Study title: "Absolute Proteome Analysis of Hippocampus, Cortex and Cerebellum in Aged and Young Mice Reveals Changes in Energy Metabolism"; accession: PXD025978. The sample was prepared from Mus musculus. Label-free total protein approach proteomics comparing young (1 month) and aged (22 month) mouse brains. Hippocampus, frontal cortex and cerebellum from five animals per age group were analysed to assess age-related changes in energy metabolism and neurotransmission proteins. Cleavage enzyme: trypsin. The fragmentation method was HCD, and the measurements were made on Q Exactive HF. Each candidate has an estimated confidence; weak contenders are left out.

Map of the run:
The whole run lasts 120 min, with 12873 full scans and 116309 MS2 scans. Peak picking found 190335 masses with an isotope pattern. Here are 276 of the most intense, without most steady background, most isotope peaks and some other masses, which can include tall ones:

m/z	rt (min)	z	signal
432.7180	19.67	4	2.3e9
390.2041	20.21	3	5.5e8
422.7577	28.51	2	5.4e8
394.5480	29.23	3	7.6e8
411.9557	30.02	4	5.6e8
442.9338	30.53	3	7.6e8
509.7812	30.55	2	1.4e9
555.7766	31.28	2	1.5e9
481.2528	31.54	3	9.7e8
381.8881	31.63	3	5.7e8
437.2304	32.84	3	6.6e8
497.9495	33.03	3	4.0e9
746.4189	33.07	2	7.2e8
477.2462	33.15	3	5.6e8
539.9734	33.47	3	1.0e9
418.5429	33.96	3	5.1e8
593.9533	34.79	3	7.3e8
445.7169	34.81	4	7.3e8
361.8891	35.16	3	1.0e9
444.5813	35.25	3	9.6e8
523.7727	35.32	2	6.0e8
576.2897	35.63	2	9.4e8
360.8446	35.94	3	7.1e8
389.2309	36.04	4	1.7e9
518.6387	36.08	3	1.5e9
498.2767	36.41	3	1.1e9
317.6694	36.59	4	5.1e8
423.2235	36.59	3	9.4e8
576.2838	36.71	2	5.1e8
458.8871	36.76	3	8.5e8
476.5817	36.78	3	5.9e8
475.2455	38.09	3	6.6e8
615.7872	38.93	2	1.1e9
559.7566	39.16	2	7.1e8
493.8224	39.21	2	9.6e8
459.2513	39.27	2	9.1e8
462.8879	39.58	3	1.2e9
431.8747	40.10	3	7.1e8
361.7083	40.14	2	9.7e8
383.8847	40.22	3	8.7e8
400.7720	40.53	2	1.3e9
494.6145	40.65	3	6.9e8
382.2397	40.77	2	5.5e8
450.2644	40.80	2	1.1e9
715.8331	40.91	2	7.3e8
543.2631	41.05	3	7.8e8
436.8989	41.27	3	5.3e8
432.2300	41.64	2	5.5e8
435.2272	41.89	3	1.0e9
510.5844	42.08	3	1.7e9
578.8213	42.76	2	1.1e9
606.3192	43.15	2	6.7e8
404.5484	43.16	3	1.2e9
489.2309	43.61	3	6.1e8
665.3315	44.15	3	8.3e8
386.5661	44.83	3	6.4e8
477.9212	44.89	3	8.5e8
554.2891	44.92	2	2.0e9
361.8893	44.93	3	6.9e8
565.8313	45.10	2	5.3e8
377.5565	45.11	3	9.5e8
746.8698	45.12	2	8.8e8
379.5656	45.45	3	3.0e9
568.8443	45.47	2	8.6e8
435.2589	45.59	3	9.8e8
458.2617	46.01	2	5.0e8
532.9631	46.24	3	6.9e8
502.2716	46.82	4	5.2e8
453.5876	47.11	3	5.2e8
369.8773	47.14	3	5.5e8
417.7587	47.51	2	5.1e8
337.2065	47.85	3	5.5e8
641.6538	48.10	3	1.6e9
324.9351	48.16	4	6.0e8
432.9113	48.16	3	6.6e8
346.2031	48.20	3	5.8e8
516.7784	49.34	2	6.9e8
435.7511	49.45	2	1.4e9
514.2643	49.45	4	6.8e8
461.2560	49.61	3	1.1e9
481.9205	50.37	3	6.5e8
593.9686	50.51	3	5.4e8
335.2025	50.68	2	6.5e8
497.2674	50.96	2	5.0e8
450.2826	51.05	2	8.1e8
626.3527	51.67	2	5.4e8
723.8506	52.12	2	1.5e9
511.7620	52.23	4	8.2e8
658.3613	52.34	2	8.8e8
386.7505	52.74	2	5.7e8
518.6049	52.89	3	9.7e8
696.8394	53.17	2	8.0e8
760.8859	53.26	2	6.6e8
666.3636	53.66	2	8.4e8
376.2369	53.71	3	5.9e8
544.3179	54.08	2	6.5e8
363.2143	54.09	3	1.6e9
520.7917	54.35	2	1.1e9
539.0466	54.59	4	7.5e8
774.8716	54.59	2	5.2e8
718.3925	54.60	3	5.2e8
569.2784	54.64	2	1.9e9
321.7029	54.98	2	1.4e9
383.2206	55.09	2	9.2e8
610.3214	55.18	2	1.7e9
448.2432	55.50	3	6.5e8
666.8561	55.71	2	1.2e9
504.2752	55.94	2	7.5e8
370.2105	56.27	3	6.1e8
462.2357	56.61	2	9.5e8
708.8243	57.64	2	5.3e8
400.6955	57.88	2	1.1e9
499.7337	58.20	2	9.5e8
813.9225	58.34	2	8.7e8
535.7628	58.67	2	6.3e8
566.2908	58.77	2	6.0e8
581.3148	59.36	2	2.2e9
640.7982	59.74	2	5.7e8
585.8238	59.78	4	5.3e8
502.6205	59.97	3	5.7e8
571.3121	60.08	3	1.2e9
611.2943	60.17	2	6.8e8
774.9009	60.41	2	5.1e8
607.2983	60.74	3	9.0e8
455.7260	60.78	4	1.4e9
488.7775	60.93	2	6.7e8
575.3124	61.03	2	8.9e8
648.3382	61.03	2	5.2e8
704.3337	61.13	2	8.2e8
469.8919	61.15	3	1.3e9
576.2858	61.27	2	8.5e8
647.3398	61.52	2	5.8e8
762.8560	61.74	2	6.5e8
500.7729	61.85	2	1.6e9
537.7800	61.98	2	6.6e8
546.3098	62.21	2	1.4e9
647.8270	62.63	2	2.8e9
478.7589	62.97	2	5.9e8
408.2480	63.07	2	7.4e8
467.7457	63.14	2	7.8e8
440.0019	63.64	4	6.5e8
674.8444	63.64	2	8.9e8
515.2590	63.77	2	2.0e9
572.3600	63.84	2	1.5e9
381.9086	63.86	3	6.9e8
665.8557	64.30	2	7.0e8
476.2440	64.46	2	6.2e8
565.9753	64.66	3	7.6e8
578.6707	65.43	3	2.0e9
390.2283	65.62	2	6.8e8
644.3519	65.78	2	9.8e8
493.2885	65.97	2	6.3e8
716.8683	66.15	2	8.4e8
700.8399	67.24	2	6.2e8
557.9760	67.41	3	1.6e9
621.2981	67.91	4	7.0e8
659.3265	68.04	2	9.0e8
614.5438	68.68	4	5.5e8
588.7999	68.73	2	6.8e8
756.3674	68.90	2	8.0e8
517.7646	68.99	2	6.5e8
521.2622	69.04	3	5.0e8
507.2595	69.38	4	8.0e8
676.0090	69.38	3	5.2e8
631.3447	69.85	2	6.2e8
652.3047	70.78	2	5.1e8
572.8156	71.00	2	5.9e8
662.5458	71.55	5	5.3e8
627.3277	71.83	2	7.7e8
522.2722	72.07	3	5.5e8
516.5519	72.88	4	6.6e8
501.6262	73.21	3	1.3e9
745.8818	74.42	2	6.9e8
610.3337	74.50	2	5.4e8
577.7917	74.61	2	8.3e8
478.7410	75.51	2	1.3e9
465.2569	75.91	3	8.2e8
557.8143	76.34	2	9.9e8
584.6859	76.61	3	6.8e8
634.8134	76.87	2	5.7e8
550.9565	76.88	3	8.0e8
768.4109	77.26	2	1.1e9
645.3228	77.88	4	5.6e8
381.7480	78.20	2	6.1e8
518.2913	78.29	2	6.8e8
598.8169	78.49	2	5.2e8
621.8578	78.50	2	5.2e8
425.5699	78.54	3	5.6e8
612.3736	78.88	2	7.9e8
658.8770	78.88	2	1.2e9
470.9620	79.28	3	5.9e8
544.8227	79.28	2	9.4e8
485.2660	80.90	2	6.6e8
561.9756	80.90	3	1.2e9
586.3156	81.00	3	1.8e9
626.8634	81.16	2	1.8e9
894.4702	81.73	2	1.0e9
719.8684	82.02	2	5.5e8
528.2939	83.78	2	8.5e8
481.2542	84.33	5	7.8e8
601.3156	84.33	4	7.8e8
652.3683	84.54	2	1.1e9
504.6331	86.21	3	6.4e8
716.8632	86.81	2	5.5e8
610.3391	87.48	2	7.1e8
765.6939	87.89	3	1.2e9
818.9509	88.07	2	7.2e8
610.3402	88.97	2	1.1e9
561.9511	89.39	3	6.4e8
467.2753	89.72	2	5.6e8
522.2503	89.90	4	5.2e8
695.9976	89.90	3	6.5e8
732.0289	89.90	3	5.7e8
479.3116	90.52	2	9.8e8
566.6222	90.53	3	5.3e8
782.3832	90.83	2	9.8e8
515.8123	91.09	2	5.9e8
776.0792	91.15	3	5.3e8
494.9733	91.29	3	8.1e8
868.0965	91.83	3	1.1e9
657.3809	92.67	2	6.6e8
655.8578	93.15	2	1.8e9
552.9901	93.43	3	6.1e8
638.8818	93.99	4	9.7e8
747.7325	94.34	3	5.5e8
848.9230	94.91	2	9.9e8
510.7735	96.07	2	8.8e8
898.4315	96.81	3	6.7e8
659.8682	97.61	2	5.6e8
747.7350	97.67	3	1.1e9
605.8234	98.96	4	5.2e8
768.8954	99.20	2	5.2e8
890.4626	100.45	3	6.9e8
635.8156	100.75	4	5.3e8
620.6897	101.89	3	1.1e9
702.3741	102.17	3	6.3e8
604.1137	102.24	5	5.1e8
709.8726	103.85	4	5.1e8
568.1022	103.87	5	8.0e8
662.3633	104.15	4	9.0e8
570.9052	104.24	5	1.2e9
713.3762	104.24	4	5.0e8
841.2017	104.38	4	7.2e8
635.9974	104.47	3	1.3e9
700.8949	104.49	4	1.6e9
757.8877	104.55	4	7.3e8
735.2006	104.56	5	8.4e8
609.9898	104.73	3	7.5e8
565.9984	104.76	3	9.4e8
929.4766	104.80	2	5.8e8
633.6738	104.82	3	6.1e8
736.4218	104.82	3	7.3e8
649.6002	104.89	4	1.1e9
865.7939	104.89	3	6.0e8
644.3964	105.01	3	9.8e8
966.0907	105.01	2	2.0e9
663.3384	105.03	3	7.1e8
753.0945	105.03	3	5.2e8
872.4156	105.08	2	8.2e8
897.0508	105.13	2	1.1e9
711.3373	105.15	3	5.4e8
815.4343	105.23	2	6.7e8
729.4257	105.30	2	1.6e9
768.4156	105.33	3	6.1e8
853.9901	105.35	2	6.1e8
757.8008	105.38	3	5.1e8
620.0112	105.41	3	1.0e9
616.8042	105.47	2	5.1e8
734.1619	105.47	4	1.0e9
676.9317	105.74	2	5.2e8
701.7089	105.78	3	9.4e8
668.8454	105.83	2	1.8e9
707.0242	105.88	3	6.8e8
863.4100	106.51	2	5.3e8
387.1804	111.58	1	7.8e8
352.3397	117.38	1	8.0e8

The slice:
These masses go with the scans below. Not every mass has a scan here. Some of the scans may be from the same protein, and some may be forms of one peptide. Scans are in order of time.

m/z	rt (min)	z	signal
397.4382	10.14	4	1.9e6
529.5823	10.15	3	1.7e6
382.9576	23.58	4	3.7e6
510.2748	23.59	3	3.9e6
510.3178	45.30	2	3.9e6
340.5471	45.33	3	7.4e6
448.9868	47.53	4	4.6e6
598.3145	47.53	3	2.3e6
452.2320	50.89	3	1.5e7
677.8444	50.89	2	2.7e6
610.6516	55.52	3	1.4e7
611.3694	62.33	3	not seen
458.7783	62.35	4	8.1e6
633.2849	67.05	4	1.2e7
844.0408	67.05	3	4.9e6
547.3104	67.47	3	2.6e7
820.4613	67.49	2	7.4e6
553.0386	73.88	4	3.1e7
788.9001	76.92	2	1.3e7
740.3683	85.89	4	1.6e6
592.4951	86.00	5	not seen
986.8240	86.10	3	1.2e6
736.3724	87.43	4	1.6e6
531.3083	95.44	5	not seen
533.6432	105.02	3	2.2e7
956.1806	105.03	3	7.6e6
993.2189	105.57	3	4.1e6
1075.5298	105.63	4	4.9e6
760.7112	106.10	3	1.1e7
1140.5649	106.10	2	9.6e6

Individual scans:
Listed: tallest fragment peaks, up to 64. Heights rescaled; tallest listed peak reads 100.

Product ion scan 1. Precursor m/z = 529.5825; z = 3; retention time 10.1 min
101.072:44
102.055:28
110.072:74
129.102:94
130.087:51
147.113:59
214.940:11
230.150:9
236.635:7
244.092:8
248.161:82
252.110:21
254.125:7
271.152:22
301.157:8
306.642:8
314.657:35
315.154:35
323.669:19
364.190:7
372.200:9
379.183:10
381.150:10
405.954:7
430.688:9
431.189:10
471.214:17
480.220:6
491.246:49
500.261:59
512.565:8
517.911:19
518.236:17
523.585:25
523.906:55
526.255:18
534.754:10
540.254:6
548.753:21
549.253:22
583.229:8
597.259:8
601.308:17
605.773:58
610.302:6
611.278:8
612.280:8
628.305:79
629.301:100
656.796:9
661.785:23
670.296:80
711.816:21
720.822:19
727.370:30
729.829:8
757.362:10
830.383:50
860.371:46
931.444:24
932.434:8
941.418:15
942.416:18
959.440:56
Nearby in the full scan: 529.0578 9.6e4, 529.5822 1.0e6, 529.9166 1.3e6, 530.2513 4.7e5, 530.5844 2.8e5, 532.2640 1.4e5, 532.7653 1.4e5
Call: NRTQEQCVHNETK
Posterior probability: 0.99
Protein: Dynamin-like GTPase OPA1, mitochondrial (Opa1, P58281)
Matched peaks: 101.072 Imm-Q; 102.055 Imm-E; 110.072 Imm-H; 129.102 y1-H2O+; 130.087 y1-NH3+; 147.113 y1+; 230.150 y2-H2O+; 244.092 NE internal; 248.161 y2+; 252.110 HN internal; 254.125 b2-NH3+; 271.152 b2+; 306.642 b5-NH3++; 314.657 y5++; 315.154 b5++; 364.190 y6++; 372.200 b3+; 379.183 b6++; 381.150 HNE internal; 430.688 b7++; 471.214 b8-H2O++; 480.220 b8++; 491.246 y4+; 500.261 b4+; 523.585 prec-H2O+++; 523.906 prec-NH3+++; 548.753 b9++; 549.253 b9++ isotope; 597.259 b10-NH3++; 601.308 a5+; 605.773 b10++; 610.302 y5-H2O+; 612.280 b5-NH3+; 628.305 y5+; 629.301 b5+; 661.785 b11-NH3++; 670.296 b11++; 711.816 b12-H2O++; 720.822 b12++; 727.370 y6+; 757.362 b6+; 830.383 y7+; 860.371 b7+; 931.444 a8+; 941.418 b8-H2O+; 942.416 b8-NH3+; 959.440 b8+

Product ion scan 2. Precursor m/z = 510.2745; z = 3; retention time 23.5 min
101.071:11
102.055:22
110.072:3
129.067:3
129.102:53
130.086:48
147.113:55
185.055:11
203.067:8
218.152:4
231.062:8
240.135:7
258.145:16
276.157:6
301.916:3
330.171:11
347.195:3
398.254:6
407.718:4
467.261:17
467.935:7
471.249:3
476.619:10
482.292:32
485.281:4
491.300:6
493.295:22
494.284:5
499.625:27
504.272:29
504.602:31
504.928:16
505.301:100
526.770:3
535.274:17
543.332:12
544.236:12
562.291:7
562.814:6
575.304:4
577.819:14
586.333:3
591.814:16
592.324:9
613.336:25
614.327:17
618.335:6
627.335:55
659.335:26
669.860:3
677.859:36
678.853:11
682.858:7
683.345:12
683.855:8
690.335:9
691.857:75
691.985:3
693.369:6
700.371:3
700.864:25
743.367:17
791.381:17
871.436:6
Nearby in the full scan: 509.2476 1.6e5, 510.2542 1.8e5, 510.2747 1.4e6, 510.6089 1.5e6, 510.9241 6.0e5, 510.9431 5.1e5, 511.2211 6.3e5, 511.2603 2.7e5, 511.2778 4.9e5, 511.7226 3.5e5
Call: EEREIRQQLAEK
Posterior probability: 0.99
Protein: Splicing factor 3B subunit 1 (Sf3b1, Q99NB9)
Matched peaks: 101.071 Imm-Q; 102.055 a1+; 129.102 y1-H2O+; 130.086 y1-NH3+; 147.113 y1+; 258.145 y2-H2O+; 276.157 y2+; 330.171 y3-NH3+; 347.195 y3+; 398.254 IRQ internal; 467.261 y11+++; 471.249 b7++; 493.295 y8++; 504.272 prec-H2O+++; 504.602 prec-NH3+++; 526.770 b8-NH3++; 535.274 b8++; 544.236 b4+; 591.814 b9++; 618.335 b10-H2O++; 627.335 b10++; 682.858 b11-H2O++; 683.345 b11-NH3++; 691.857 b11++

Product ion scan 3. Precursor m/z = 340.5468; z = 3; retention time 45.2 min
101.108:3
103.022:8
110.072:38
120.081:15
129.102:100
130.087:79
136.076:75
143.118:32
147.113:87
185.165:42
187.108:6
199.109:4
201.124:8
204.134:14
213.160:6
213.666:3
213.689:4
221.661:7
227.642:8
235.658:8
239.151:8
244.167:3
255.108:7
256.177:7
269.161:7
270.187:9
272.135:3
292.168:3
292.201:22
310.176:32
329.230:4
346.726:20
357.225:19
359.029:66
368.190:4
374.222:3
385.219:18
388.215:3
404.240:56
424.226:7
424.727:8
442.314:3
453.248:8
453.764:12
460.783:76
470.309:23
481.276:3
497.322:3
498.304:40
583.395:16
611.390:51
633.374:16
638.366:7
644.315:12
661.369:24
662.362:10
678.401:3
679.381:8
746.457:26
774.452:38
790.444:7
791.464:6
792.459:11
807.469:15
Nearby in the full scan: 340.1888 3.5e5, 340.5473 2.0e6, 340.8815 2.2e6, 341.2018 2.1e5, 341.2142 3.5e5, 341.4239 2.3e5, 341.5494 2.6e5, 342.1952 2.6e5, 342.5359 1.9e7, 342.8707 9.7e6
Call: VIDRILYK
Posterior probability: 0.99
Protein: Splicing factor 3B subunit 1 (Sf3b1, Q99NB9)
Matched peaks: 101.108 Imm-K; 129.102 y1-H2O+; 130.087 y1-NH3+; 136.076 Imm-Y; 147.113 y1+; 185.165 a2+; 213.160 b2+; 292.168 y2-H2O+; 310.176 y2+; 346.726 y5++; 385.219 IDR internal; 404.240 y6++; 460.783 y7++; 498.304 IDRI internal; 790.444 y6-NH3+; 807.469 y6+

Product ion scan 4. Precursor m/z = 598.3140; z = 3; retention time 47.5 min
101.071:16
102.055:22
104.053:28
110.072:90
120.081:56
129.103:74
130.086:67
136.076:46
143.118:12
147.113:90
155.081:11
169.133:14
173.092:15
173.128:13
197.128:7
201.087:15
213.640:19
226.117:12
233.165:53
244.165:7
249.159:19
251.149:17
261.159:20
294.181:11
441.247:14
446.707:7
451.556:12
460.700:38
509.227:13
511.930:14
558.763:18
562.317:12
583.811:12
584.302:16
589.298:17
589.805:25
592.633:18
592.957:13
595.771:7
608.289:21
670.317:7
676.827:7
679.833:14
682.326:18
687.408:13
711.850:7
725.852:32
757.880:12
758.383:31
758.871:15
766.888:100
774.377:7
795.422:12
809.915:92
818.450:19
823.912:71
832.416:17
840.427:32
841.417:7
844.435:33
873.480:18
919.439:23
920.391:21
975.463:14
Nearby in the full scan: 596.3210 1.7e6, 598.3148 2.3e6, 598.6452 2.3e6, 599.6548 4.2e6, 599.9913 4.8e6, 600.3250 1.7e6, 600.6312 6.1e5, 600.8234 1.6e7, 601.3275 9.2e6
Call: IFPRGSGEMMTRSPVK
Posterior probability: 0.99
Protein: Dynamin-like GTPase OPA1, mitochondrial (Opa1, P58281)
Matched peaks: 102.055 Imm-E; 104.053 Imm-M; 120.081 Imm-F; 129.103 y1-H2O+; 130.086 y1-NH3+; 147.113 y1+; 169.133 PV-CO internal; 197.128 PV internal; 233.165 a2+; 261.159 b2+; 592.633 prec-NH3+++; 595.771 b11-NH3++; 682.326 b12++; 687.408 y6+; 725.852 b13++; 757.880 y14-H2O++; 758.383 y14-NH3++; 766.888 y14++; 774.377 b14++; 818.450 y7+; 823.912 b15++; 840.427 y15++; 844.435 b8+; 975.463 b9+

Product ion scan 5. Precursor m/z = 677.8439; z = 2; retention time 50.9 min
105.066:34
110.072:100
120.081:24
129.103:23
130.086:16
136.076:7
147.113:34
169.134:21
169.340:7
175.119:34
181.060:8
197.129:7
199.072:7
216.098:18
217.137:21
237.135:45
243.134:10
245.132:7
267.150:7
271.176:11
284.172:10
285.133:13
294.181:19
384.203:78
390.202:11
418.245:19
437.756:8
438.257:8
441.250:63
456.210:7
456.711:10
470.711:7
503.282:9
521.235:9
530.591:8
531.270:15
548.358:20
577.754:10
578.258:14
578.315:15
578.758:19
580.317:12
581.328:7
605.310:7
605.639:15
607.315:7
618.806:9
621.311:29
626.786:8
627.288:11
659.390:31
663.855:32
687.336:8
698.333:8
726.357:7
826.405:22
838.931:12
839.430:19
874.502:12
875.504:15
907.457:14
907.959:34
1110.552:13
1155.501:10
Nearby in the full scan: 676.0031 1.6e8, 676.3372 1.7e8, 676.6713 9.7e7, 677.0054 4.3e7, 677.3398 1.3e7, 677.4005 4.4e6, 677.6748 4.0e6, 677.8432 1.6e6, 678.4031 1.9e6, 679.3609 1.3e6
Call: IMGNLGAADIDHK
Posterior probability: 0.90
Protein: Splicing factor 3B subunit 1 (Sf3b1, Q99NB9)
Matched peaks: 110.072 Imm-H; 129.103 y1-H2O+; 130.086 y1-NH3+; 147.113 y1+; 217.137 a2+; 245.132 b2+; 284.172 y2+; 826.405 y8+; 1110.552 y11+

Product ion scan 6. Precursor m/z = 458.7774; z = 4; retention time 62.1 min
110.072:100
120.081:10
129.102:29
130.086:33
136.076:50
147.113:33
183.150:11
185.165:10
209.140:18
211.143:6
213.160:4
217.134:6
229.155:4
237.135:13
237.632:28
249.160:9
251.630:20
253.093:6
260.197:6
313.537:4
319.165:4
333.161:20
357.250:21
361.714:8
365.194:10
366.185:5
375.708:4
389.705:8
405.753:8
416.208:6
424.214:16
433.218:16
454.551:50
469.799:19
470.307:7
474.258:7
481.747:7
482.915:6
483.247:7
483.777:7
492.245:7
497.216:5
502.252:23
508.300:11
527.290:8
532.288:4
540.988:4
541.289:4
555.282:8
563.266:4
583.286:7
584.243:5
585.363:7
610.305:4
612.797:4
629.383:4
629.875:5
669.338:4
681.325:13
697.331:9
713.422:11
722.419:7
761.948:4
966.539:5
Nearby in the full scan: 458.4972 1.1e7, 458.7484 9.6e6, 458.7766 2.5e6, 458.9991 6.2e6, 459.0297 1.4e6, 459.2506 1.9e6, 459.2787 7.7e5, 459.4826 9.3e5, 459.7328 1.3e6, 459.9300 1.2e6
Call: VLPPPAGYVPIRTPARK
Posterior probability: 0.90
Protein: Splicing factor 3B subunit 1 (Sf3b1, Q99NB9)
Matched peaks: 129.102 y1-H2O+; 130.086 y1-NH3+; 136.076 Imm-Y; 147.113 y1+; 185.165 a2+; 213.160 b2+; 313.537 y8+++; 469.799 y8++; 508.300 y14+++; 583.286 PPPAGY internal; 629.383 y11++; 713.422 y13++; 761.948 y14++
Another precursor seems to contribute: HVAGHYISPFHDIPLK (4+), giving 237.135 b2+; 260.197 y2+; 357.250 y3+; 365.194 b4+; 502.252 b5+; 585.363 y5+; 722.419 y6+; 966.539 y8+

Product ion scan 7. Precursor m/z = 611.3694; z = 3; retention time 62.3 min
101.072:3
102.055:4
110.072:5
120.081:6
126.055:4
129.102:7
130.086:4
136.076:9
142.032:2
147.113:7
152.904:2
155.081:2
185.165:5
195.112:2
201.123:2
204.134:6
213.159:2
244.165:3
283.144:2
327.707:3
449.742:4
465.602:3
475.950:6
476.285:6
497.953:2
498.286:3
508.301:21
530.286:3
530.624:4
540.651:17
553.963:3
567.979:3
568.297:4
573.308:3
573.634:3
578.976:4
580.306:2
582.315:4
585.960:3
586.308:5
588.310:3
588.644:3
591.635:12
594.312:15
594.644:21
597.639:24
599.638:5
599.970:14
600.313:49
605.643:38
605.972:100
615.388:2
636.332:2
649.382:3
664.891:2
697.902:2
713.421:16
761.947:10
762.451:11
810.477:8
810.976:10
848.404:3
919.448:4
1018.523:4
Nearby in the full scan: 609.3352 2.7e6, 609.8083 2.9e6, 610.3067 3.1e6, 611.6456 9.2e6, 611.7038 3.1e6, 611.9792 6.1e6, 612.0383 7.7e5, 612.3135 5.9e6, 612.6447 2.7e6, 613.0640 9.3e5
The same neutral mass as scan 6, at another charge and at about the same time. The peaks in common include that scan's b2+, y1+, y13++, y14++ and y14+++.
Call: VLPPPAGYVPIRTPARK
Posterior probability: 0.90
Protein: Splicing factor 3B subunit 1 (Sf3b1, Q99NB9)
Matched peaks: 129.102 y1-H2O+; 130.086 y1-NH3+; 136.076 Imm-Y; 147.113 y1+; 185.165 a2+; 213.159 b2+; 508.301 y14+++; 540.651 y15+++; 664.891 y12++; 713.421 y13++; 761.947 y14++; 762.451 y14++ isotope; 810.477 y15++; 810.976 y15++ isotope

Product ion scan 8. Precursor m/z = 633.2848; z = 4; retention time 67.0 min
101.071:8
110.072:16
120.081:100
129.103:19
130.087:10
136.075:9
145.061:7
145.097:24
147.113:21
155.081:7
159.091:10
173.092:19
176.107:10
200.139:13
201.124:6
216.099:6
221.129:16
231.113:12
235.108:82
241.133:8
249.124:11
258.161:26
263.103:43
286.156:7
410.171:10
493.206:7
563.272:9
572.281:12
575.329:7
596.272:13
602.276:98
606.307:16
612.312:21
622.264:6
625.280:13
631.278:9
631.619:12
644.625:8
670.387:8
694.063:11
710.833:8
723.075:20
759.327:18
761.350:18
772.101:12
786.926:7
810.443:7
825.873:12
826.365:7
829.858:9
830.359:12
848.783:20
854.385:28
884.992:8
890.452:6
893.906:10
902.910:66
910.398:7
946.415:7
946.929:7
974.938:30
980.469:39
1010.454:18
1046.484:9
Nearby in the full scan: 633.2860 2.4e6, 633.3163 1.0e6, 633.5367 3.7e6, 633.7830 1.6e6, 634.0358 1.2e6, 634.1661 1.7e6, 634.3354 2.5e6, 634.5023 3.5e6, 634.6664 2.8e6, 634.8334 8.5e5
Call: DFFTAGSPGETAFRATDHGSESDK
Posterior probability: 0.99
Protein: Dynamin-like GTPase OPA1, mitochondrial (Opa1, P58281)
Matched peaks: 110.072 Imm-H; 120.081 Imm-F; 129.103 y1-H2O+; 130.087 y1-NH3+; 145.061 GS internal; 145.097 TA-CO internal; 147.113 y1+; 155.081 PG internal; 173.092 TA internal; 216.099 AGS internal; 221.129 FT-CO internal; 231.113 FT-H2O internal; 235.108 a2+; 249.124 FT internal; 263.103 b2+; 410.171 b3+; 493.206 b4-H2O+; 602.276 y17+++; 622.264 y6+; 710.833 y13++; 759.327 y7+; 761.350 y14++; 825.873 y15++; 854.385 y16++; 893.906 y17-H2O++; 902.910 y17++; 974.938 y19++; 1010.454 y20++

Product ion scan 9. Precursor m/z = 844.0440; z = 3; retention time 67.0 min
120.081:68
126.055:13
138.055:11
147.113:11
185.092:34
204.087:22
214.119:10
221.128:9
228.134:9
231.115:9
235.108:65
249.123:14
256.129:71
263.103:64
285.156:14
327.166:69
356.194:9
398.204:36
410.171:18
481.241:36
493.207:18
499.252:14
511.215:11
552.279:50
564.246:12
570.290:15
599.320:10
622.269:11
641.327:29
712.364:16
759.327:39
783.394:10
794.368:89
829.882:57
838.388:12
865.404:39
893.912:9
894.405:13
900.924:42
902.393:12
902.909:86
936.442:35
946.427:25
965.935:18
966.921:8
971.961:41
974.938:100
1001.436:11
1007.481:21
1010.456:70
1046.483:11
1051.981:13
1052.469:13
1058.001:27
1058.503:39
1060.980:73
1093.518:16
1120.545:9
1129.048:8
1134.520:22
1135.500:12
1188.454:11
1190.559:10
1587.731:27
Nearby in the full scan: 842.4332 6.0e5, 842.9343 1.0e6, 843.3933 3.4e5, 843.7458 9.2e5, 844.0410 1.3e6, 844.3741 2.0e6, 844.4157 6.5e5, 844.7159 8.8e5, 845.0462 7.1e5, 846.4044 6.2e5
The same neutral mass as scan 8, at another charge and at about the same time. Shared peaks include that scan's b2+, b3+, y1+, y6+, y7+, y17++, y19++ and y20++.
Call: DFFTAGSPGETAFRATDHGSESDK
Posterior probability: 0.90
Protein: Dynamin-like GTPase OPA1, mitochondrial (Opa1, P58281)
Matched peaks: 120.081 Imm-F; 147.113 y1+; 185.092 SP internal; 221.128 FT-CO internal; 231.115 FT-H2O internal; 235.108 a2+; 249.123 FT internal; 263.103 b2+; 410.171 b3+; 493.207 b4-H2O+; 511.215 b4+; 564.246 b5-H2O+; 622.269 y6+; 759.327 y7+; 893.912 y17-H2O++; 894.405 y17-H2O++ isotope; 902.909 y17++; 946.427 y18++; 965.935 y19-H2O++; 974.938 y19++; 1010.456 y20++; 1051.981 y21-H2O++; 1052.469 y21-NH3++; 1060.980 y21++; 1134.520 y22++

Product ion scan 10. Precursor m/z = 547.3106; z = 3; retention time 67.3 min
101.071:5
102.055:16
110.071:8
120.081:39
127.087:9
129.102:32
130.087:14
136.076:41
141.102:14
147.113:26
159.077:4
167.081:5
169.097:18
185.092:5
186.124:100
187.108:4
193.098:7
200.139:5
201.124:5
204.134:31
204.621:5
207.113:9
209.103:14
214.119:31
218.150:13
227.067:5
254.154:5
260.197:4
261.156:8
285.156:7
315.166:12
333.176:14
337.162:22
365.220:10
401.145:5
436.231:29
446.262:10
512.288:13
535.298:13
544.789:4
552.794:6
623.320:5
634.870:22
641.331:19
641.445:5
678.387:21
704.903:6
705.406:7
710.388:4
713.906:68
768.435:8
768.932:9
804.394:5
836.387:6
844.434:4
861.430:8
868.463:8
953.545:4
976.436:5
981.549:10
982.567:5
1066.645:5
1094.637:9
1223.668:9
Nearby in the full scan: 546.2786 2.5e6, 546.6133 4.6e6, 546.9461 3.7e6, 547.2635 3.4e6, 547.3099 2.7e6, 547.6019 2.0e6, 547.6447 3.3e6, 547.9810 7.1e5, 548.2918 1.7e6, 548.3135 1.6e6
Call: NVASPSRIQQIIEGK
Posterior probability: 0.99
Protein: Dynamin-like GTPase OPA1, mitochondrial (Opa1, P58281)
Matched peaks: 101.071 Imm-Q; 102.055 Imm-E; 129.102 y1-H2O+; 130.087 y1-NH3+; 147.113 y1+; 159.077 AS internal; 167.081 SP-H2O internal; 185.092 SP internal; 186.124 a2+; 187.108 y2-NH3+; 204.134 y2+; 214.119 b2+; 285.156 b3+; 315.166 y3-H2O+; 333.176 y3+; 446.262 y4+; 634.870 y11++; 678.387 y12++; 704.903 y13-H2O++; 705.406 y13-H2O++ isotope; 710.388 b13-NH3++; 713.906 y13++; 1066.645 y9-H2O+
Another precursor seems to contribute: AHQVVEDGYEFFAK (3+), giving 209.103 b2+; 218.150 y2+; 337.162 b3+; 365.220 y3+; 436.231 b4+; 512.288 y4+; 535.298 b5+; 641.331 y5+; 804.394 y6+; 836.387 b8+; 976.436 y8+

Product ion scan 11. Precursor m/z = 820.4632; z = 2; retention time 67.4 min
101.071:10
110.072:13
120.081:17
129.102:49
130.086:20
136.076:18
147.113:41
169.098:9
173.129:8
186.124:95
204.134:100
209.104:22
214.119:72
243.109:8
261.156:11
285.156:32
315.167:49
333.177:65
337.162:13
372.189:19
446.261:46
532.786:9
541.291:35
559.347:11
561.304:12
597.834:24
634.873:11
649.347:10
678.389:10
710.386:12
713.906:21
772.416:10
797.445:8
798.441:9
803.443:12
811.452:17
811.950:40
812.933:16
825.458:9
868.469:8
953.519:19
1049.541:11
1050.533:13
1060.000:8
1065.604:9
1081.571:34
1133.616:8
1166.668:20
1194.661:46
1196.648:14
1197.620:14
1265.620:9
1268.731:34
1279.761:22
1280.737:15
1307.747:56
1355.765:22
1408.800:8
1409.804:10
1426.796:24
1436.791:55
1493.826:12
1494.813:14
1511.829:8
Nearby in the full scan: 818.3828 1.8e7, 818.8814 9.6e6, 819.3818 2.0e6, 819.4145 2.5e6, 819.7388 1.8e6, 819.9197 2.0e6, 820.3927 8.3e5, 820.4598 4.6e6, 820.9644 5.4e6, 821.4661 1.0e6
The same neutral mass as scan 10, in a different charge state and at about the same time. Recurring here: scan 10's b3+, y1+, y2+, y3+, y4+, y11++, y12++ and y13++.
Call: NVASPSRIQQIIEGK
Posterior probability: 0.99
Protein: Dynamin-like GTPase OPA1, mitochondrial (Opa1, P58281)
Matched peaks: 101.071 Imm-Q; 129.102 y1-H2O+; 130.086 y1-NH3+; 147.113 y1+; 186.124 a2+; 204.134 y2+; 214.119 b2+; 285.156 b3+; 315.167 y3-H2O+; 333.177 y3+; 372.189 b4+; 446.261 y4+; 541.291 b10++; 559.347 y5+; 597.834 b11++; 634.873 y11++; 678.389 y12++; 710.386 b13-NH3++; 713.906 y13++; 797.445 y7-H2O+; 798.441 y7-NH3+; 811.452 prec-H2O++; 811.950 prec-NH3++; 825.458 b8+; 953.519 b9+; 1081.571 b10+; 1166.668 a11+; 1194.661 b11+; 1268.731 y11+; 1307.747 b12+; 1355.765 y12+; 1408.800 y13-H2O+; 1409.804 y13-H2O+ isotope; 1426.796 y13+; 1436.791 b13+

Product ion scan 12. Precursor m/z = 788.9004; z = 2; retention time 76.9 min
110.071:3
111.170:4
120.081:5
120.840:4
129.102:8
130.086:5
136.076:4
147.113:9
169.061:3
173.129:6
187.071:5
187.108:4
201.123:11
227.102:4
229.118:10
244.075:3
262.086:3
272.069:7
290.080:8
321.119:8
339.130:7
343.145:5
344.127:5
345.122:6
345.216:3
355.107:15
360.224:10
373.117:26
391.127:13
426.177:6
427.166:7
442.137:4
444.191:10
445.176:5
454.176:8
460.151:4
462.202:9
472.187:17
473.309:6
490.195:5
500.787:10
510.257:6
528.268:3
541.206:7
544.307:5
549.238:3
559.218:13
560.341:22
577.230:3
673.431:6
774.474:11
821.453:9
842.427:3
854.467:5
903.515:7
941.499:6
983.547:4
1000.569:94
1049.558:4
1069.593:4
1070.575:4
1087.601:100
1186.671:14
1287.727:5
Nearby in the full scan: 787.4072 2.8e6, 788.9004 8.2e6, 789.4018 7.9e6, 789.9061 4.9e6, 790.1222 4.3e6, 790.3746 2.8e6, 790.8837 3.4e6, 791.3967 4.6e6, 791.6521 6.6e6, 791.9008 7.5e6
Call: EGCTVSPETISLNVK
Posterior probability: 0.99
Protein: Dynamin-like GTPase OPA1, mitochondrial (Opa1, P58281)
Matched peaks: 129.102 y1-H2O+; 130.086 y1-NH3+; 147.113 y1+; 169.061 b2-H2O+; 173.129 TV-CO internal; 187.071 b2+; 187.108 VS internal; 201.123 TV internal; 227.102 PE internal; 262.086 a3+; 272.069 b3-H2O+; 290.080 b3+; 360.224 y3+; 373.117 b4-H2O+; 391.127 b4+; 462.202 a5+; 472.187 b5-H2O+; 473.309 y4+; 490.195 b5+; 500.787 y9++; 528.268 PETIS internal; 544.307 y10++; 549.238 a6+; 559.218 b6-H2O+; 560.341 y5+; 577.230 b6+; 673.431 y6+; 774.474 y7+; 903.515 y8+; 983.547 y9-NH3+; 1000.569 y9+; 1069.593 y10-H2O+; 1070.575 y10-NH3+; 1087.601 y10+; 1186.671 y11+; 1287.727 y12+

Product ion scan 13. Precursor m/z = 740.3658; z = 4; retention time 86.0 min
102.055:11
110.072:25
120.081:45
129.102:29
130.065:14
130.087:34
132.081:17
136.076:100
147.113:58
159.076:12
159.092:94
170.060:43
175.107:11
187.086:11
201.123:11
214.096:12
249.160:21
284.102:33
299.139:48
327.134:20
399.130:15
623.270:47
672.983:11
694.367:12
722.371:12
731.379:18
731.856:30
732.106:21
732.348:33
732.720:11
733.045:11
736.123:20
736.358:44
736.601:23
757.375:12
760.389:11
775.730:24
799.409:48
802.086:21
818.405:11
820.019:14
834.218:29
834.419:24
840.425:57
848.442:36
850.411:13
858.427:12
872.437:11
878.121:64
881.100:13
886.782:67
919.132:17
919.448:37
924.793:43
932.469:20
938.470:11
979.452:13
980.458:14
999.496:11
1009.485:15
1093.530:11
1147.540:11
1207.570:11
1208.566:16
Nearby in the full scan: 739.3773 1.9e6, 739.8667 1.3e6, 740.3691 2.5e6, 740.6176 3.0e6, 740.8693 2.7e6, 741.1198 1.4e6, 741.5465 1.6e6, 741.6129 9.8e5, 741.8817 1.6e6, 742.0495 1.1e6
Call: WNDFAEDSLRVIQHNALEDRSISDK
Posterior probability: 0.90
Protein: Dynamin-like GTPase OPA1, mitochondrial (Opa1, P58281)
Matched peaks: 102.055 Imm-E; 110.072 Imm-H; 120.081 Imm-F; 129.102 y1-H2O+; 130.087 y1-NH3+; 147.113 y1+; 159.092 Imm-W; 284.102 b2-NH3+; 399.130 b3-NH3+; 694.367 y18+++; 732.720 y19+++; 775.730 y20+++; 799.409 y21+++; 848.442 y22+++; 886.782 y23+++; 924.793 y24+++; 932.469 y16-NH3++

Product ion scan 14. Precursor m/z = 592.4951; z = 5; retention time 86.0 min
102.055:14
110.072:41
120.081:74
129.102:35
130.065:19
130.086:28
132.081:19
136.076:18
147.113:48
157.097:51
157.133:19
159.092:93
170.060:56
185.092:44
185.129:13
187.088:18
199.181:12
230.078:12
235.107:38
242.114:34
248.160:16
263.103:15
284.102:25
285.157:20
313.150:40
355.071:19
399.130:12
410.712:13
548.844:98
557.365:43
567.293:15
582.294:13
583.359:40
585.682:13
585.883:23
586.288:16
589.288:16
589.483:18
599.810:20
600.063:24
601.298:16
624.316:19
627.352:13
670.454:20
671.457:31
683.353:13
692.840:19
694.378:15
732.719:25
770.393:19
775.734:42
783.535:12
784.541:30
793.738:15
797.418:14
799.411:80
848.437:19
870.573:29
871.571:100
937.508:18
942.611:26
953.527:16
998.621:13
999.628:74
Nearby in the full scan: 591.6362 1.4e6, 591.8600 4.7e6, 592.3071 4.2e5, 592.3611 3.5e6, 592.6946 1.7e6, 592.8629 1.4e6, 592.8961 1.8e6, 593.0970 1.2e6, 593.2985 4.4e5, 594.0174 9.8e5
The same neutral mass as scan 13, at another charge and at about the same time. The peaks in common include that scan's y1+, y18+++, y19+++, y20+++, y21+++ and y22+++.
Call: WNDFAEDSLRVIQHNALEDRSISDK
Posterior probability: 0.90
Protein: Dynamin-like GTPase OPA1, mitochondrial (Opa1, P58281)
Matched peaks: 102.055 Imm-E; 110.072 Imm-H; 120.081 Imm-F; 129.102 y1-H2O+; 130.086 y1-NH3+; 147.113 y1+; 159.092 Imm-W; 284.102 b2-NH3+; 399.130 b3-NH3+; 410.712 y7++; 567.293 y10++; 624.316 y11++; 692.840 y12++; 694.378 y18+++; 732.719 y19+++; 775.734 y20+++; 799.411 y21+++; 848.437 y22+++
Another precursor seems to contribute: SPGASLLPVLTK (2+), giving 185.092 b2+; 242.114 b3+; 248.160 y2+; 313.150 b4+; 557.365 y5+; 670.454 y6+; 783.535 y7+; 870.573 y8+; 998.621 y10+

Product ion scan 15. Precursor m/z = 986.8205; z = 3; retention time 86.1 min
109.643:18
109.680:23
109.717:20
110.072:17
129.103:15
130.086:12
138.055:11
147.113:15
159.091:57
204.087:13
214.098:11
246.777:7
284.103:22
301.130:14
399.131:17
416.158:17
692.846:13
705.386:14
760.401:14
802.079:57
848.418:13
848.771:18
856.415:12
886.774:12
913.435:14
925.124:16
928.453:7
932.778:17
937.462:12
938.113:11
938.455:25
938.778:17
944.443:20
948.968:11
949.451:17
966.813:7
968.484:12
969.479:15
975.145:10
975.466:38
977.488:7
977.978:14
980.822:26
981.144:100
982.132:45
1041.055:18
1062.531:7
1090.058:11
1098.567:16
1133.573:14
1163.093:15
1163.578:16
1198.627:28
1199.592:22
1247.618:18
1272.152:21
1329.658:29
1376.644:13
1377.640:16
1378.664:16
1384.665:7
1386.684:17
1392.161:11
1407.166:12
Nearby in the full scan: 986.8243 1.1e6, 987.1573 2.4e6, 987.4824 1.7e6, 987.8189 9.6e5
Call: WNDFAEDSLRVIQHNALEDRSISDK
Posterior probability: 0.99
Protein: Dynamin-like GTPase OPA1, mitochondrial (Opa1, P58281)
Matched peaks: 110.072 Imm-H; 129.103 y1-H2O+; 130.086 y1-NH3+; 147.113 y1+; 159.091 Imm-W; 284.103 b2-NH3+; 301.130 b2+; 399.131 b3-NH3+; 416.158 b3+; 692.846 y12++; 705.386 y6+; 856.415 b14++; 886.774 y23+++; 913.435 b15++; 948.968 b16++; 949.451 y8+; 980.822 prec-H2O+++; 981.144 prec-NH3+++; 1041.055 y18++; 1062.531 y9+; 1090.058 y19-NH3++; 1098.567 y19++; 1133.573 y10+; 1163.093 y20++; 1198.627 y21++; 1247.618 y11+; 1272.152 y22++; 1329.658 y23++; 1384.665 y12+; 1386.684 y24++

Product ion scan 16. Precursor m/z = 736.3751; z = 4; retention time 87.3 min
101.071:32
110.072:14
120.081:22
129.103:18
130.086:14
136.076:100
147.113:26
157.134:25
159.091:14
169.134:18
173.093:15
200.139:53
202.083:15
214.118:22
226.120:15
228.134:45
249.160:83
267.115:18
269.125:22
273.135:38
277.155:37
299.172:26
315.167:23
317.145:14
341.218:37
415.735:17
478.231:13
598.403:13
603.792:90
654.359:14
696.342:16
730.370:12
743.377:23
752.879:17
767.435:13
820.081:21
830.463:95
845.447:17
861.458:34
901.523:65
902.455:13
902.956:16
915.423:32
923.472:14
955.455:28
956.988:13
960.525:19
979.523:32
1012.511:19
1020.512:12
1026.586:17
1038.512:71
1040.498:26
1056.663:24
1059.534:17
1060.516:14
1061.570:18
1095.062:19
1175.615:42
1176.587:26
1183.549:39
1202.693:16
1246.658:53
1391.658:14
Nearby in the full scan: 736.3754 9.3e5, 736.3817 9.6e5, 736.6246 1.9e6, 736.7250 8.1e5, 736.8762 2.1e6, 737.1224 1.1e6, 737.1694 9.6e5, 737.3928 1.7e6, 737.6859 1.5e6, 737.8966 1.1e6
Call: IYNSIYIGSQDALIAHYPRIYNDDK
Posterior probability: 0.90
Protein: Splicing factor 3B subunit 1 (Sf3b1, Q99NB9)
Matched peaks: 101.071 Imm-Q; 110.072 Imm-H; 129.103 y1-H2O+; 130.086 y1-NH3+; 136.076 Imm-Y; 147.113 y1+; 249.160 a2+; 277.155 b2+; 315.167 NSI internal; 478.231 b4+; 696.342 y11++; 730.370 y19+++; 752.879 y12++; 902.455 y15++; 902.956 y15++ isotope; 1020.512 y8+; 1038.512 y18++; 1095.062 y19++; 1176.587 y20++; 1391.658 y11+

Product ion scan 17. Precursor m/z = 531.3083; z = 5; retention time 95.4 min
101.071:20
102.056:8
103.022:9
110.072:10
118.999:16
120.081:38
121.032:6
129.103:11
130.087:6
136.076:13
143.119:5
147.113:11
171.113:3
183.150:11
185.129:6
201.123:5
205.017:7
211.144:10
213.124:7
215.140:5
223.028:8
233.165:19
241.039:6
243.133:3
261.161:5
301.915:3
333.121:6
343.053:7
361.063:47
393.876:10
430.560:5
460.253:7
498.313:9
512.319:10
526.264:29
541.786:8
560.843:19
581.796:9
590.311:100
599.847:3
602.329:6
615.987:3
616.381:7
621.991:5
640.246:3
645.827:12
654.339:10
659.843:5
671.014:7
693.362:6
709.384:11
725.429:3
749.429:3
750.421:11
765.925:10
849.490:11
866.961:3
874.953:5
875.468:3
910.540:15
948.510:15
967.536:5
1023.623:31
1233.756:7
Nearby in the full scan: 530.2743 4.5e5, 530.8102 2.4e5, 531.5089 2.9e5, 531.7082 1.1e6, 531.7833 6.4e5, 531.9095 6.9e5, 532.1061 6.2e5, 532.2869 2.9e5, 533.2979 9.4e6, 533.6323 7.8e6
Call: no peptide assigned

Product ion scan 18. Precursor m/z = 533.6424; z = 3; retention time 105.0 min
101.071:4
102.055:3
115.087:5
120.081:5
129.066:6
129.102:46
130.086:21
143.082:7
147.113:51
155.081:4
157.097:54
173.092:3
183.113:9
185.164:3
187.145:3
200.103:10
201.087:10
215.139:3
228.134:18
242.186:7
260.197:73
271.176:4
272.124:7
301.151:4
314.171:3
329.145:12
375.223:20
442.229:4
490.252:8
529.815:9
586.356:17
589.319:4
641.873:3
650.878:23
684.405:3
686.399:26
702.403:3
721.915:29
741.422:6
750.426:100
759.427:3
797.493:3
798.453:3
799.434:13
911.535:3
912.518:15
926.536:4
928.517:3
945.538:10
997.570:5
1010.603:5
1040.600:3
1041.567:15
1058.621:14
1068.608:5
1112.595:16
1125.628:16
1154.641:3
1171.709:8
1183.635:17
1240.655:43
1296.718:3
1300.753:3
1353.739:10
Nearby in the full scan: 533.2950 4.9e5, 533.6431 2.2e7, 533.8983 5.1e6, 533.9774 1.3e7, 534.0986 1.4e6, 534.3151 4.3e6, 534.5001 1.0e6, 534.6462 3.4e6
Call: VGAAEIISRIVDDLK
Posterior probability: 0.99
Protein: Splicing factor 3B subunit 1 (Sf3b1, Q99NB9)
Matched peaks: 101.071 GA-CO internal; 102.055 Imm-E; 115.087 AA-CO internal; 129.066 GA internal; 129.102 a2+; 130.086 y1-NH3+; 143.082 AA internal; 147.113 y1+; 157.097 b2+; 173.092 AE-CO internal; 200.103 GAA internal; 201.087 AE internal; 228.134 b3+; 242.186 y2-H2O+; 260.197 y2+; 272.124 AAE internal; 314.171 AEI internal; 329.145 GAAE internal; 375.223 y3+; 490.252 y4+; 529.815 y9++; 586.356 y10++; 589.319 y5+; 641.873 y11-H2O++; 650.878 y11++; 686.399 y12++; 702.403 y6+; 721.915 y13++; 741.422 b8+; 750.426 y14++; 928.517 y8-NH3+; 945.538 y8+; 1010.603 b10+; 1058.621 y9+; 1171.709 y10+; 1300.753 y11+

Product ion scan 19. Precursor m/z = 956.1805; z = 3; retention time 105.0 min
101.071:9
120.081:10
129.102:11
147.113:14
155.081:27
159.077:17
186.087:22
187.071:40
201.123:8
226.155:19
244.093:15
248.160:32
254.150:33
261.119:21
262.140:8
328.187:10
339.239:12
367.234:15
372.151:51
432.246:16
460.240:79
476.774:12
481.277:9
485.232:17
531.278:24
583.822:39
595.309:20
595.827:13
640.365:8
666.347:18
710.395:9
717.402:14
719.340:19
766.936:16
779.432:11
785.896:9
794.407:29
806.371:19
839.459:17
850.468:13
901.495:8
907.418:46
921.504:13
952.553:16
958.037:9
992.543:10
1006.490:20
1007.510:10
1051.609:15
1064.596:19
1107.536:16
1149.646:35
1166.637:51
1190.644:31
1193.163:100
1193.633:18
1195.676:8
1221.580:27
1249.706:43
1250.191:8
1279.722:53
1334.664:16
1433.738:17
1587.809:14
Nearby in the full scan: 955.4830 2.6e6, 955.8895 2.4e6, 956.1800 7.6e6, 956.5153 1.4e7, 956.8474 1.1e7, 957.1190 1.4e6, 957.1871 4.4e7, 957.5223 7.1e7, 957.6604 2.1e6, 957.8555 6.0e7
Call: GPGLQRMVLVDLPGVINTVTSGMAPDTK
Posterior probability: 0.99
Protein: Dynamin-like GTPase OPA1, mitochondrial (Opa1, P58281)
Matched peaks: 101.071 Imm-Q; 129.102 y1-H2O+; 147.113 y1+; 155.081 b2+; 201.123 TV internal; 248.160 y2+; 254.150 PGV internal; 328.187 LVD internal; 367.234 LPGV internal; 460.240 y4+; 476.774 b9++; 481.277 PGVIN internal; 531.278 y5+; 583.822 b11++; 640.365 b12++; 717.402 b14++; 719.340 y7+; 766.936 b15++; 785.896 y16-NH3++; 794.407 y16++; 806.371 y8+; 839.459 b8+; 907.418 y9+; 1006.490 y10+; 1051.609 b10+; 1107.536 y11+; 1166.637 b11+; 1221.580 y12+; 1279.722 b12+; 1334.664 y13+; 1433.738 y14+; 1587.809 y16+

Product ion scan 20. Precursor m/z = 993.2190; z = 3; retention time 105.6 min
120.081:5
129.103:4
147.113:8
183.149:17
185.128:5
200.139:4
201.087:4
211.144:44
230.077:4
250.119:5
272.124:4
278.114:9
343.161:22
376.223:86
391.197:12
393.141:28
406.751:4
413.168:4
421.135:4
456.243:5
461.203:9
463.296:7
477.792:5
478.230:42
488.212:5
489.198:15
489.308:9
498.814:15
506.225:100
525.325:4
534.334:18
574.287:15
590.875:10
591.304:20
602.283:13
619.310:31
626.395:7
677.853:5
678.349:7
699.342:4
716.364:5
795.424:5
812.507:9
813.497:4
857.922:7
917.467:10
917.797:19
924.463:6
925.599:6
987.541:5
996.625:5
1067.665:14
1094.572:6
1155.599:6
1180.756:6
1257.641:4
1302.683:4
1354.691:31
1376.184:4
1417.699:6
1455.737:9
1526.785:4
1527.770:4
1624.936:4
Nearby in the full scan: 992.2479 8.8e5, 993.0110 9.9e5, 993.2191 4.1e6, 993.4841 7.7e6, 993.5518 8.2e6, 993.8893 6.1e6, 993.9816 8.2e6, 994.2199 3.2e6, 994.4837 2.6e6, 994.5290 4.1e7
Call: VRTISALAIAALAEAATPYGIESFDSVLK
Posterior probability: 0.99
Protein: Splicing factor 3B subunit 1 (Sf3b1, Q99NB9)
Matched peaks: 120.081 b2-NH3++; 129.103 y1-H2O+; 147.113 y1+; 272.124 AEA internal; 343.161 AEAA internal; 406.751 b8++; 463.296 b9++; 498.814 b10++; 525.325 b11-H2O++; 534.334 b11++; 590.875 b12++; 626.395 b13++; 677.853 y12++; 678.349 y12++ isotope; 795.424 y7+; 812.507 b8+; 924.463 y8+; 925.599 b9+; 987.541 prec-NH3+++; 996.625 b10+; 1067.665 b11+; 1094.572 y10+; 1180.756 b12+; 1257.641 y11+; 1302.683 y26-NH3++; 1354.691 y12+; 1455.737 y13+; 1526.785 y14+

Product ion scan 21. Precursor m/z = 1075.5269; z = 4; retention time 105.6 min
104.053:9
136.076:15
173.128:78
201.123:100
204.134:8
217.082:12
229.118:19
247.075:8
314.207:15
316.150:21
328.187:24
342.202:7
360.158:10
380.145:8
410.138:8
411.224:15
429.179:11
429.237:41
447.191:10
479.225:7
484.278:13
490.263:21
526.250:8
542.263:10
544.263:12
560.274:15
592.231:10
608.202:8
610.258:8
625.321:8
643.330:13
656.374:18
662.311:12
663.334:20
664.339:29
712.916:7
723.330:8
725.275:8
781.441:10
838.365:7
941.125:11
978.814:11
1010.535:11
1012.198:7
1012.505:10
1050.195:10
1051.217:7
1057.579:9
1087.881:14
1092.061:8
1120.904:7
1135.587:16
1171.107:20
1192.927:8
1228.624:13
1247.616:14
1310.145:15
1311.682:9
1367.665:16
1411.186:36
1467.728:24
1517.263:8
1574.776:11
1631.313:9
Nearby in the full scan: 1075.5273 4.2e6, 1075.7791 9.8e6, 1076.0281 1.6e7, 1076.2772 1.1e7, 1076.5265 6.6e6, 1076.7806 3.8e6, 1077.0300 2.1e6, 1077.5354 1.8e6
Call: SLIDMYSEVLDVLSDYDASYNTQDHLPRVVVVGDQSAGK
Posterior probability: 0.99
Protein: Dynamin-like GTPase OPA1, mitochondrial (Opa1, P58281)
Matched peaks: 104.053 Imm-M; 136.076 Imm-Y; 173.128 a2+; 201.123 b2+; 204.134 y2+; 217.082 SE internal; 229.118 ID internal; 247.075 DM internal; 314.207 b3+; 316.150 SEV internal; 328.187 VLD internal; 342.202 LID internal; 360.158 IDM internal; 380.145 YSE internal; 410.138 DMY internal; 411.224 b4-H2O+; 429.237 b4+; 490.263 y5+; 542.263 b5-H2O+; 560.274 b5+; 656.374 y13++; 662.311 y7+; 712.916 y14++; 723.330 b6+; 781.441 y15++; 941.125 y26+++; 978.814 y27+++; 1010.535 y19++; 1050.195 y29+++; 1087.881 y30+++; 1092.061 y20++; 1120.904 y31+++; 1135.587 y21++; 1171.107 y22++; 1192.927 y33+++; 1228.624 y23++; 1310.145 y24++; 1367.665 y25++; 1411.186 y26++; 1467.728 y27++; 1517.263 y28++; 1574.776 y29++; 1631.313 y30++

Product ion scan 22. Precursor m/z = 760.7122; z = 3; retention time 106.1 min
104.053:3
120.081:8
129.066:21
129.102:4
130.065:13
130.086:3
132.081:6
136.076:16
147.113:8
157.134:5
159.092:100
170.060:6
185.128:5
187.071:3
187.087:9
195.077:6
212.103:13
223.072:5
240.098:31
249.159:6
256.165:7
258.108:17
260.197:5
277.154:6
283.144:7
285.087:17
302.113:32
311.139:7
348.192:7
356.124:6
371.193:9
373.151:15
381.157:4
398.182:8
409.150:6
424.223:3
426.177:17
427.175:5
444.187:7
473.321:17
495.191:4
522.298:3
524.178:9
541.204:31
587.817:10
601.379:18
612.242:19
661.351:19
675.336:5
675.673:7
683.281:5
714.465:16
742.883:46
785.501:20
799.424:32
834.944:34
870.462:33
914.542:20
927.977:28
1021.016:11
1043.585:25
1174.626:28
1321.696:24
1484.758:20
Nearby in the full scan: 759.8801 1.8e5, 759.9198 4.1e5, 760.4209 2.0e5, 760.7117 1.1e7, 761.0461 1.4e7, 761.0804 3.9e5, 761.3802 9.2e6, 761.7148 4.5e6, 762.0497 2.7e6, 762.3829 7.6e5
Call: (pyro)-QQWDAAIYFMEEALQGRLK
Posterior probability: 0.99
Protein: Dynamin-like GTPase OPA1, mitochondrial (Opa1, P58281)
Matched peaks: 104.053 Imm-M; 120.081 Imm-F; 129.102 y1-H2O+; 130.086 y1-NH3+; 136.076 Imm-Y; 147.113 y1+; 157.134 AI-CO internal; 159.092 Imm-W; 185.128 AI internal; 187.071 DA internal; 212.103 a2+; 223.072 b2-NH3+; 240.098 b2+; 249.159 IY-CO internal; 256.165 AAI internal; 258.108 DAA internal; 260.197 y2+; 277.154 IY internal; 283.144 YF-CO internal; 302.113 WD internal; 311.139 YF internal; 348.192 AIY internal; 371.193 DAAI internal; 373.151 WDA internal; 398.182 a3+; 409.150 b3-NH3+; 424.223 IYF internal; 426.177 b3+; 444.187 WDAA internal; 473.321 y4+; 522.298 y9++; 524.178 b4-NH3+; 541.204 b4+; 587.817 y10++; 601.379 y5+; 612.242 b5+; 661.351 y11++; 683.281 b6+; 714.465 y6+; 742.883 y12++; 785.501 y7+; 799.424 y13++; 834.944 y14++; 870.462 y15++; 914.542 y8+; 927.977 y16++; 1021.016 y17++; 1043.585 y9+; 1174.626 y10+; 1321.696 y11+; 1484.758 y12+

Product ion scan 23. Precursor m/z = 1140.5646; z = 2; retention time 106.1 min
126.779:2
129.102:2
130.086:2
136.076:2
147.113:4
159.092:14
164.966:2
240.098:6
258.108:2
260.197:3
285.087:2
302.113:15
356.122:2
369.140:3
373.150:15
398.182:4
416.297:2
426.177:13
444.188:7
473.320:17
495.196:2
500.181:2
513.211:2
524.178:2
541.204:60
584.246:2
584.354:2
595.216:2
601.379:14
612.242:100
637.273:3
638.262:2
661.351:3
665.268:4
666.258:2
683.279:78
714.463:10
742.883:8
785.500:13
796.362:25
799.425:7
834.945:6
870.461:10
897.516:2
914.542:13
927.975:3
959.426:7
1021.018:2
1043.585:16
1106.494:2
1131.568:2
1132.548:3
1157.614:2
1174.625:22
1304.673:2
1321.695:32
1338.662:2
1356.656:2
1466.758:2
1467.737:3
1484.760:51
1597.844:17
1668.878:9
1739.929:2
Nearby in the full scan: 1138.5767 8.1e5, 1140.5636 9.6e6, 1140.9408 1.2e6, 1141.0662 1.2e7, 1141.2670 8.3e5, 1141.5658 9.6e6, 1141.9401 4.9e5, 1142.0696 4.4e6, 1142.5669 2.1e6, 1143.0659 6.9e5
Same neutral mass as scan 22, at another charge and at about the same time. The peaks in common include that scan's y11++, y12+, y12++, y13++, y14++, y15++, y16++ and y17++.
Call: (pyro)-QQWDAAIYFMEEALQGRLK
Posterior probability: 0.99
Protein: Dynamin-like GTPase OPA1, mitochondrial (Opa1, P58281)
Matched peaks: 129.102 y1-H2O+; 130.086 y1-NH3+; 136.076 Imm-Y; 147.113 y1+; 159.092 Imm-W; 240.098 b2+; 258.108 DAA internal; 260.197 y2+; 302.113 WD internal; 373.150 WDA internal; 398.182 a3+; 416.297 y3+; 426.177 b3+; 444.188 WDAA internal; 473.320 y4+; 513.211 a4+; 524.178 b4-NH3+; 541.204 b4+; 584.246 a5+; 584.354 y5-NH3+; 595.216 b5-NH3+; 601.379 y5+; 612.242 b5+; 661.351 y11++; 665.268 b6-H2O+; 666.258 b6-NH3+; 683.279 b6+; 714.463 y6+; 742.883 y12++; 785.500 y7+; 796.362 b7+; 799.425 y13++; 834.945 y14++; 870.461 y15++; 897.516 y8-NH3+; 914.542 y8+; 927.975 y16++; 959.426 b8+; 1021.018 y17++; 1043.585 y9+; 1106.494 b9+; 1174.625 y10+; 1304.673 y11-NH3+; 1321.695 y11+; 1466.758 y12-H2O+; 1467.737 y12-NH3+; 1484.760 y12+; 1597.844 y13+; 1668.878 y14+; 1739.929 y15+

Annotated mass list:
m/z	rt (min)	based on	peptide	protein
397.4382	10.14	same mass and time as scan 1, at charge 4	NRTQEQCVHNETK	Opa1
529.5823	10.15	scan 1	NRTQEQCVHNETK	Opa1
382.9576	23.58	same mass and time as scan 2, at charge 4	EEREIRQQLAEK	Sf3b1
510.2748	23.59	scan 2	EEREIRQQLAEK	Sf3b1
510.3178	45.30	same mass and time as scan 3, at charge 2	VIDRILYK	Sf3b1
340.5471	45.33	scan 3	VIDRILYK	Sf3b1
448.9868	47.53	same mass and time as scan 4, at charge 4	IFPRGSGEMMTRSPVK	Opa1
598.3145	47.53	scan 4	IFPRGSGEMMTRSPVK	Opa1
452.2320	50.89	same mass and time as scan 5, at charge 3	IMGNLGAADIDHK	Sf3b1
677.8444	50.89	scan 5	IMGNLGAADIDHK	Sf3b1
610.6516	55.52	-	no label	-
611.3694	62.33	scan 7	VLPPPAGYVPIRTPARK	Sf3b1
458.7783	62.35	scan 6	VLPPPAGYVPIRTPARK	Sf3b1
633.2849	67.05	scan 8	DFFTAGSPGETAFRATDHGSESDK	Opa1
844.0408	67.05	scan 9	DFFTAGSPGETAFRATDHGSESDK	Opa1
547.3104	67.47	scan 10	NVASPSRIQQIIEGK	Opa1
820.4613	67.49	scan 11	NVASPSRIQQIIEGK	Opa1
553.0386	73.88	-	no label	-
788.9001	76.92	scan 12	EGCTVSPETISLNVK	Opa1
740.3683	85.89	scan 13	WNDFAEDSLRVIQHNALEDRSISDK	Opa1
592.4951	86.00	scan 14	WNDFAEDSLRVIQHNALEDRSISDK	Opa1
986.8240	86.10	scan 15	WNDFAEDSLRVIQHNALEDRSISDK	Opa1
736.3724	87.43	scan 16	IYNSIYIGSQDALIAHYPRIYNDDK	Sf3b1
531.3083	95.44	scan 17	no label	-
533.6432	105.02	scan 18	VGAAEIISRIVDDLK	Sf3b1
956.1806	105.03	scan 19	GPGLQRMVLVDLPGVINTVTSGMAPDTK	Opa1
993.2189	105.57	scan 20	VRTISALAIAALAEAATPYGIESFDSVLK	Sf3b1
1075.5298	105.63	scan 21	SLIDMYSEVLDVLSDYDASYNTQDHLPRVVVVGDQSAGK	Opa1
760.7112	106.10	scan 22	(pyro)-QQWDAAIYFMEEALQGRLK	Opa1
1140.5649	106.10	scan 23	(pyro)-QQWDAAIYFMEEALQGRLK	Opa1

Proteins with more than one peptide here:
- Scans 1, 4, 8, 9, 10, 11, 12, 13, 14, 15, 19, 21, 22 and 23: 9 peptides of Dynamin-like GTPase OPA1, mitochondrial (Opa1, P58281). These scans cover residues 181-204, 263-301, 313-328, 373-415, 475-489, 714-757 and 780-792 of its 960 residues.
- Scans 2, 3, 5, 6, 7, 16, 18 and 20: 7 peptides of Splicing factor 3B subunit 1 (Sf3b1, Q99NB9). These scans cover residues 164-175, 414-430, 555-562, 701-729, 844-858, 875-887 and 1268-1292 of its 1304 residues.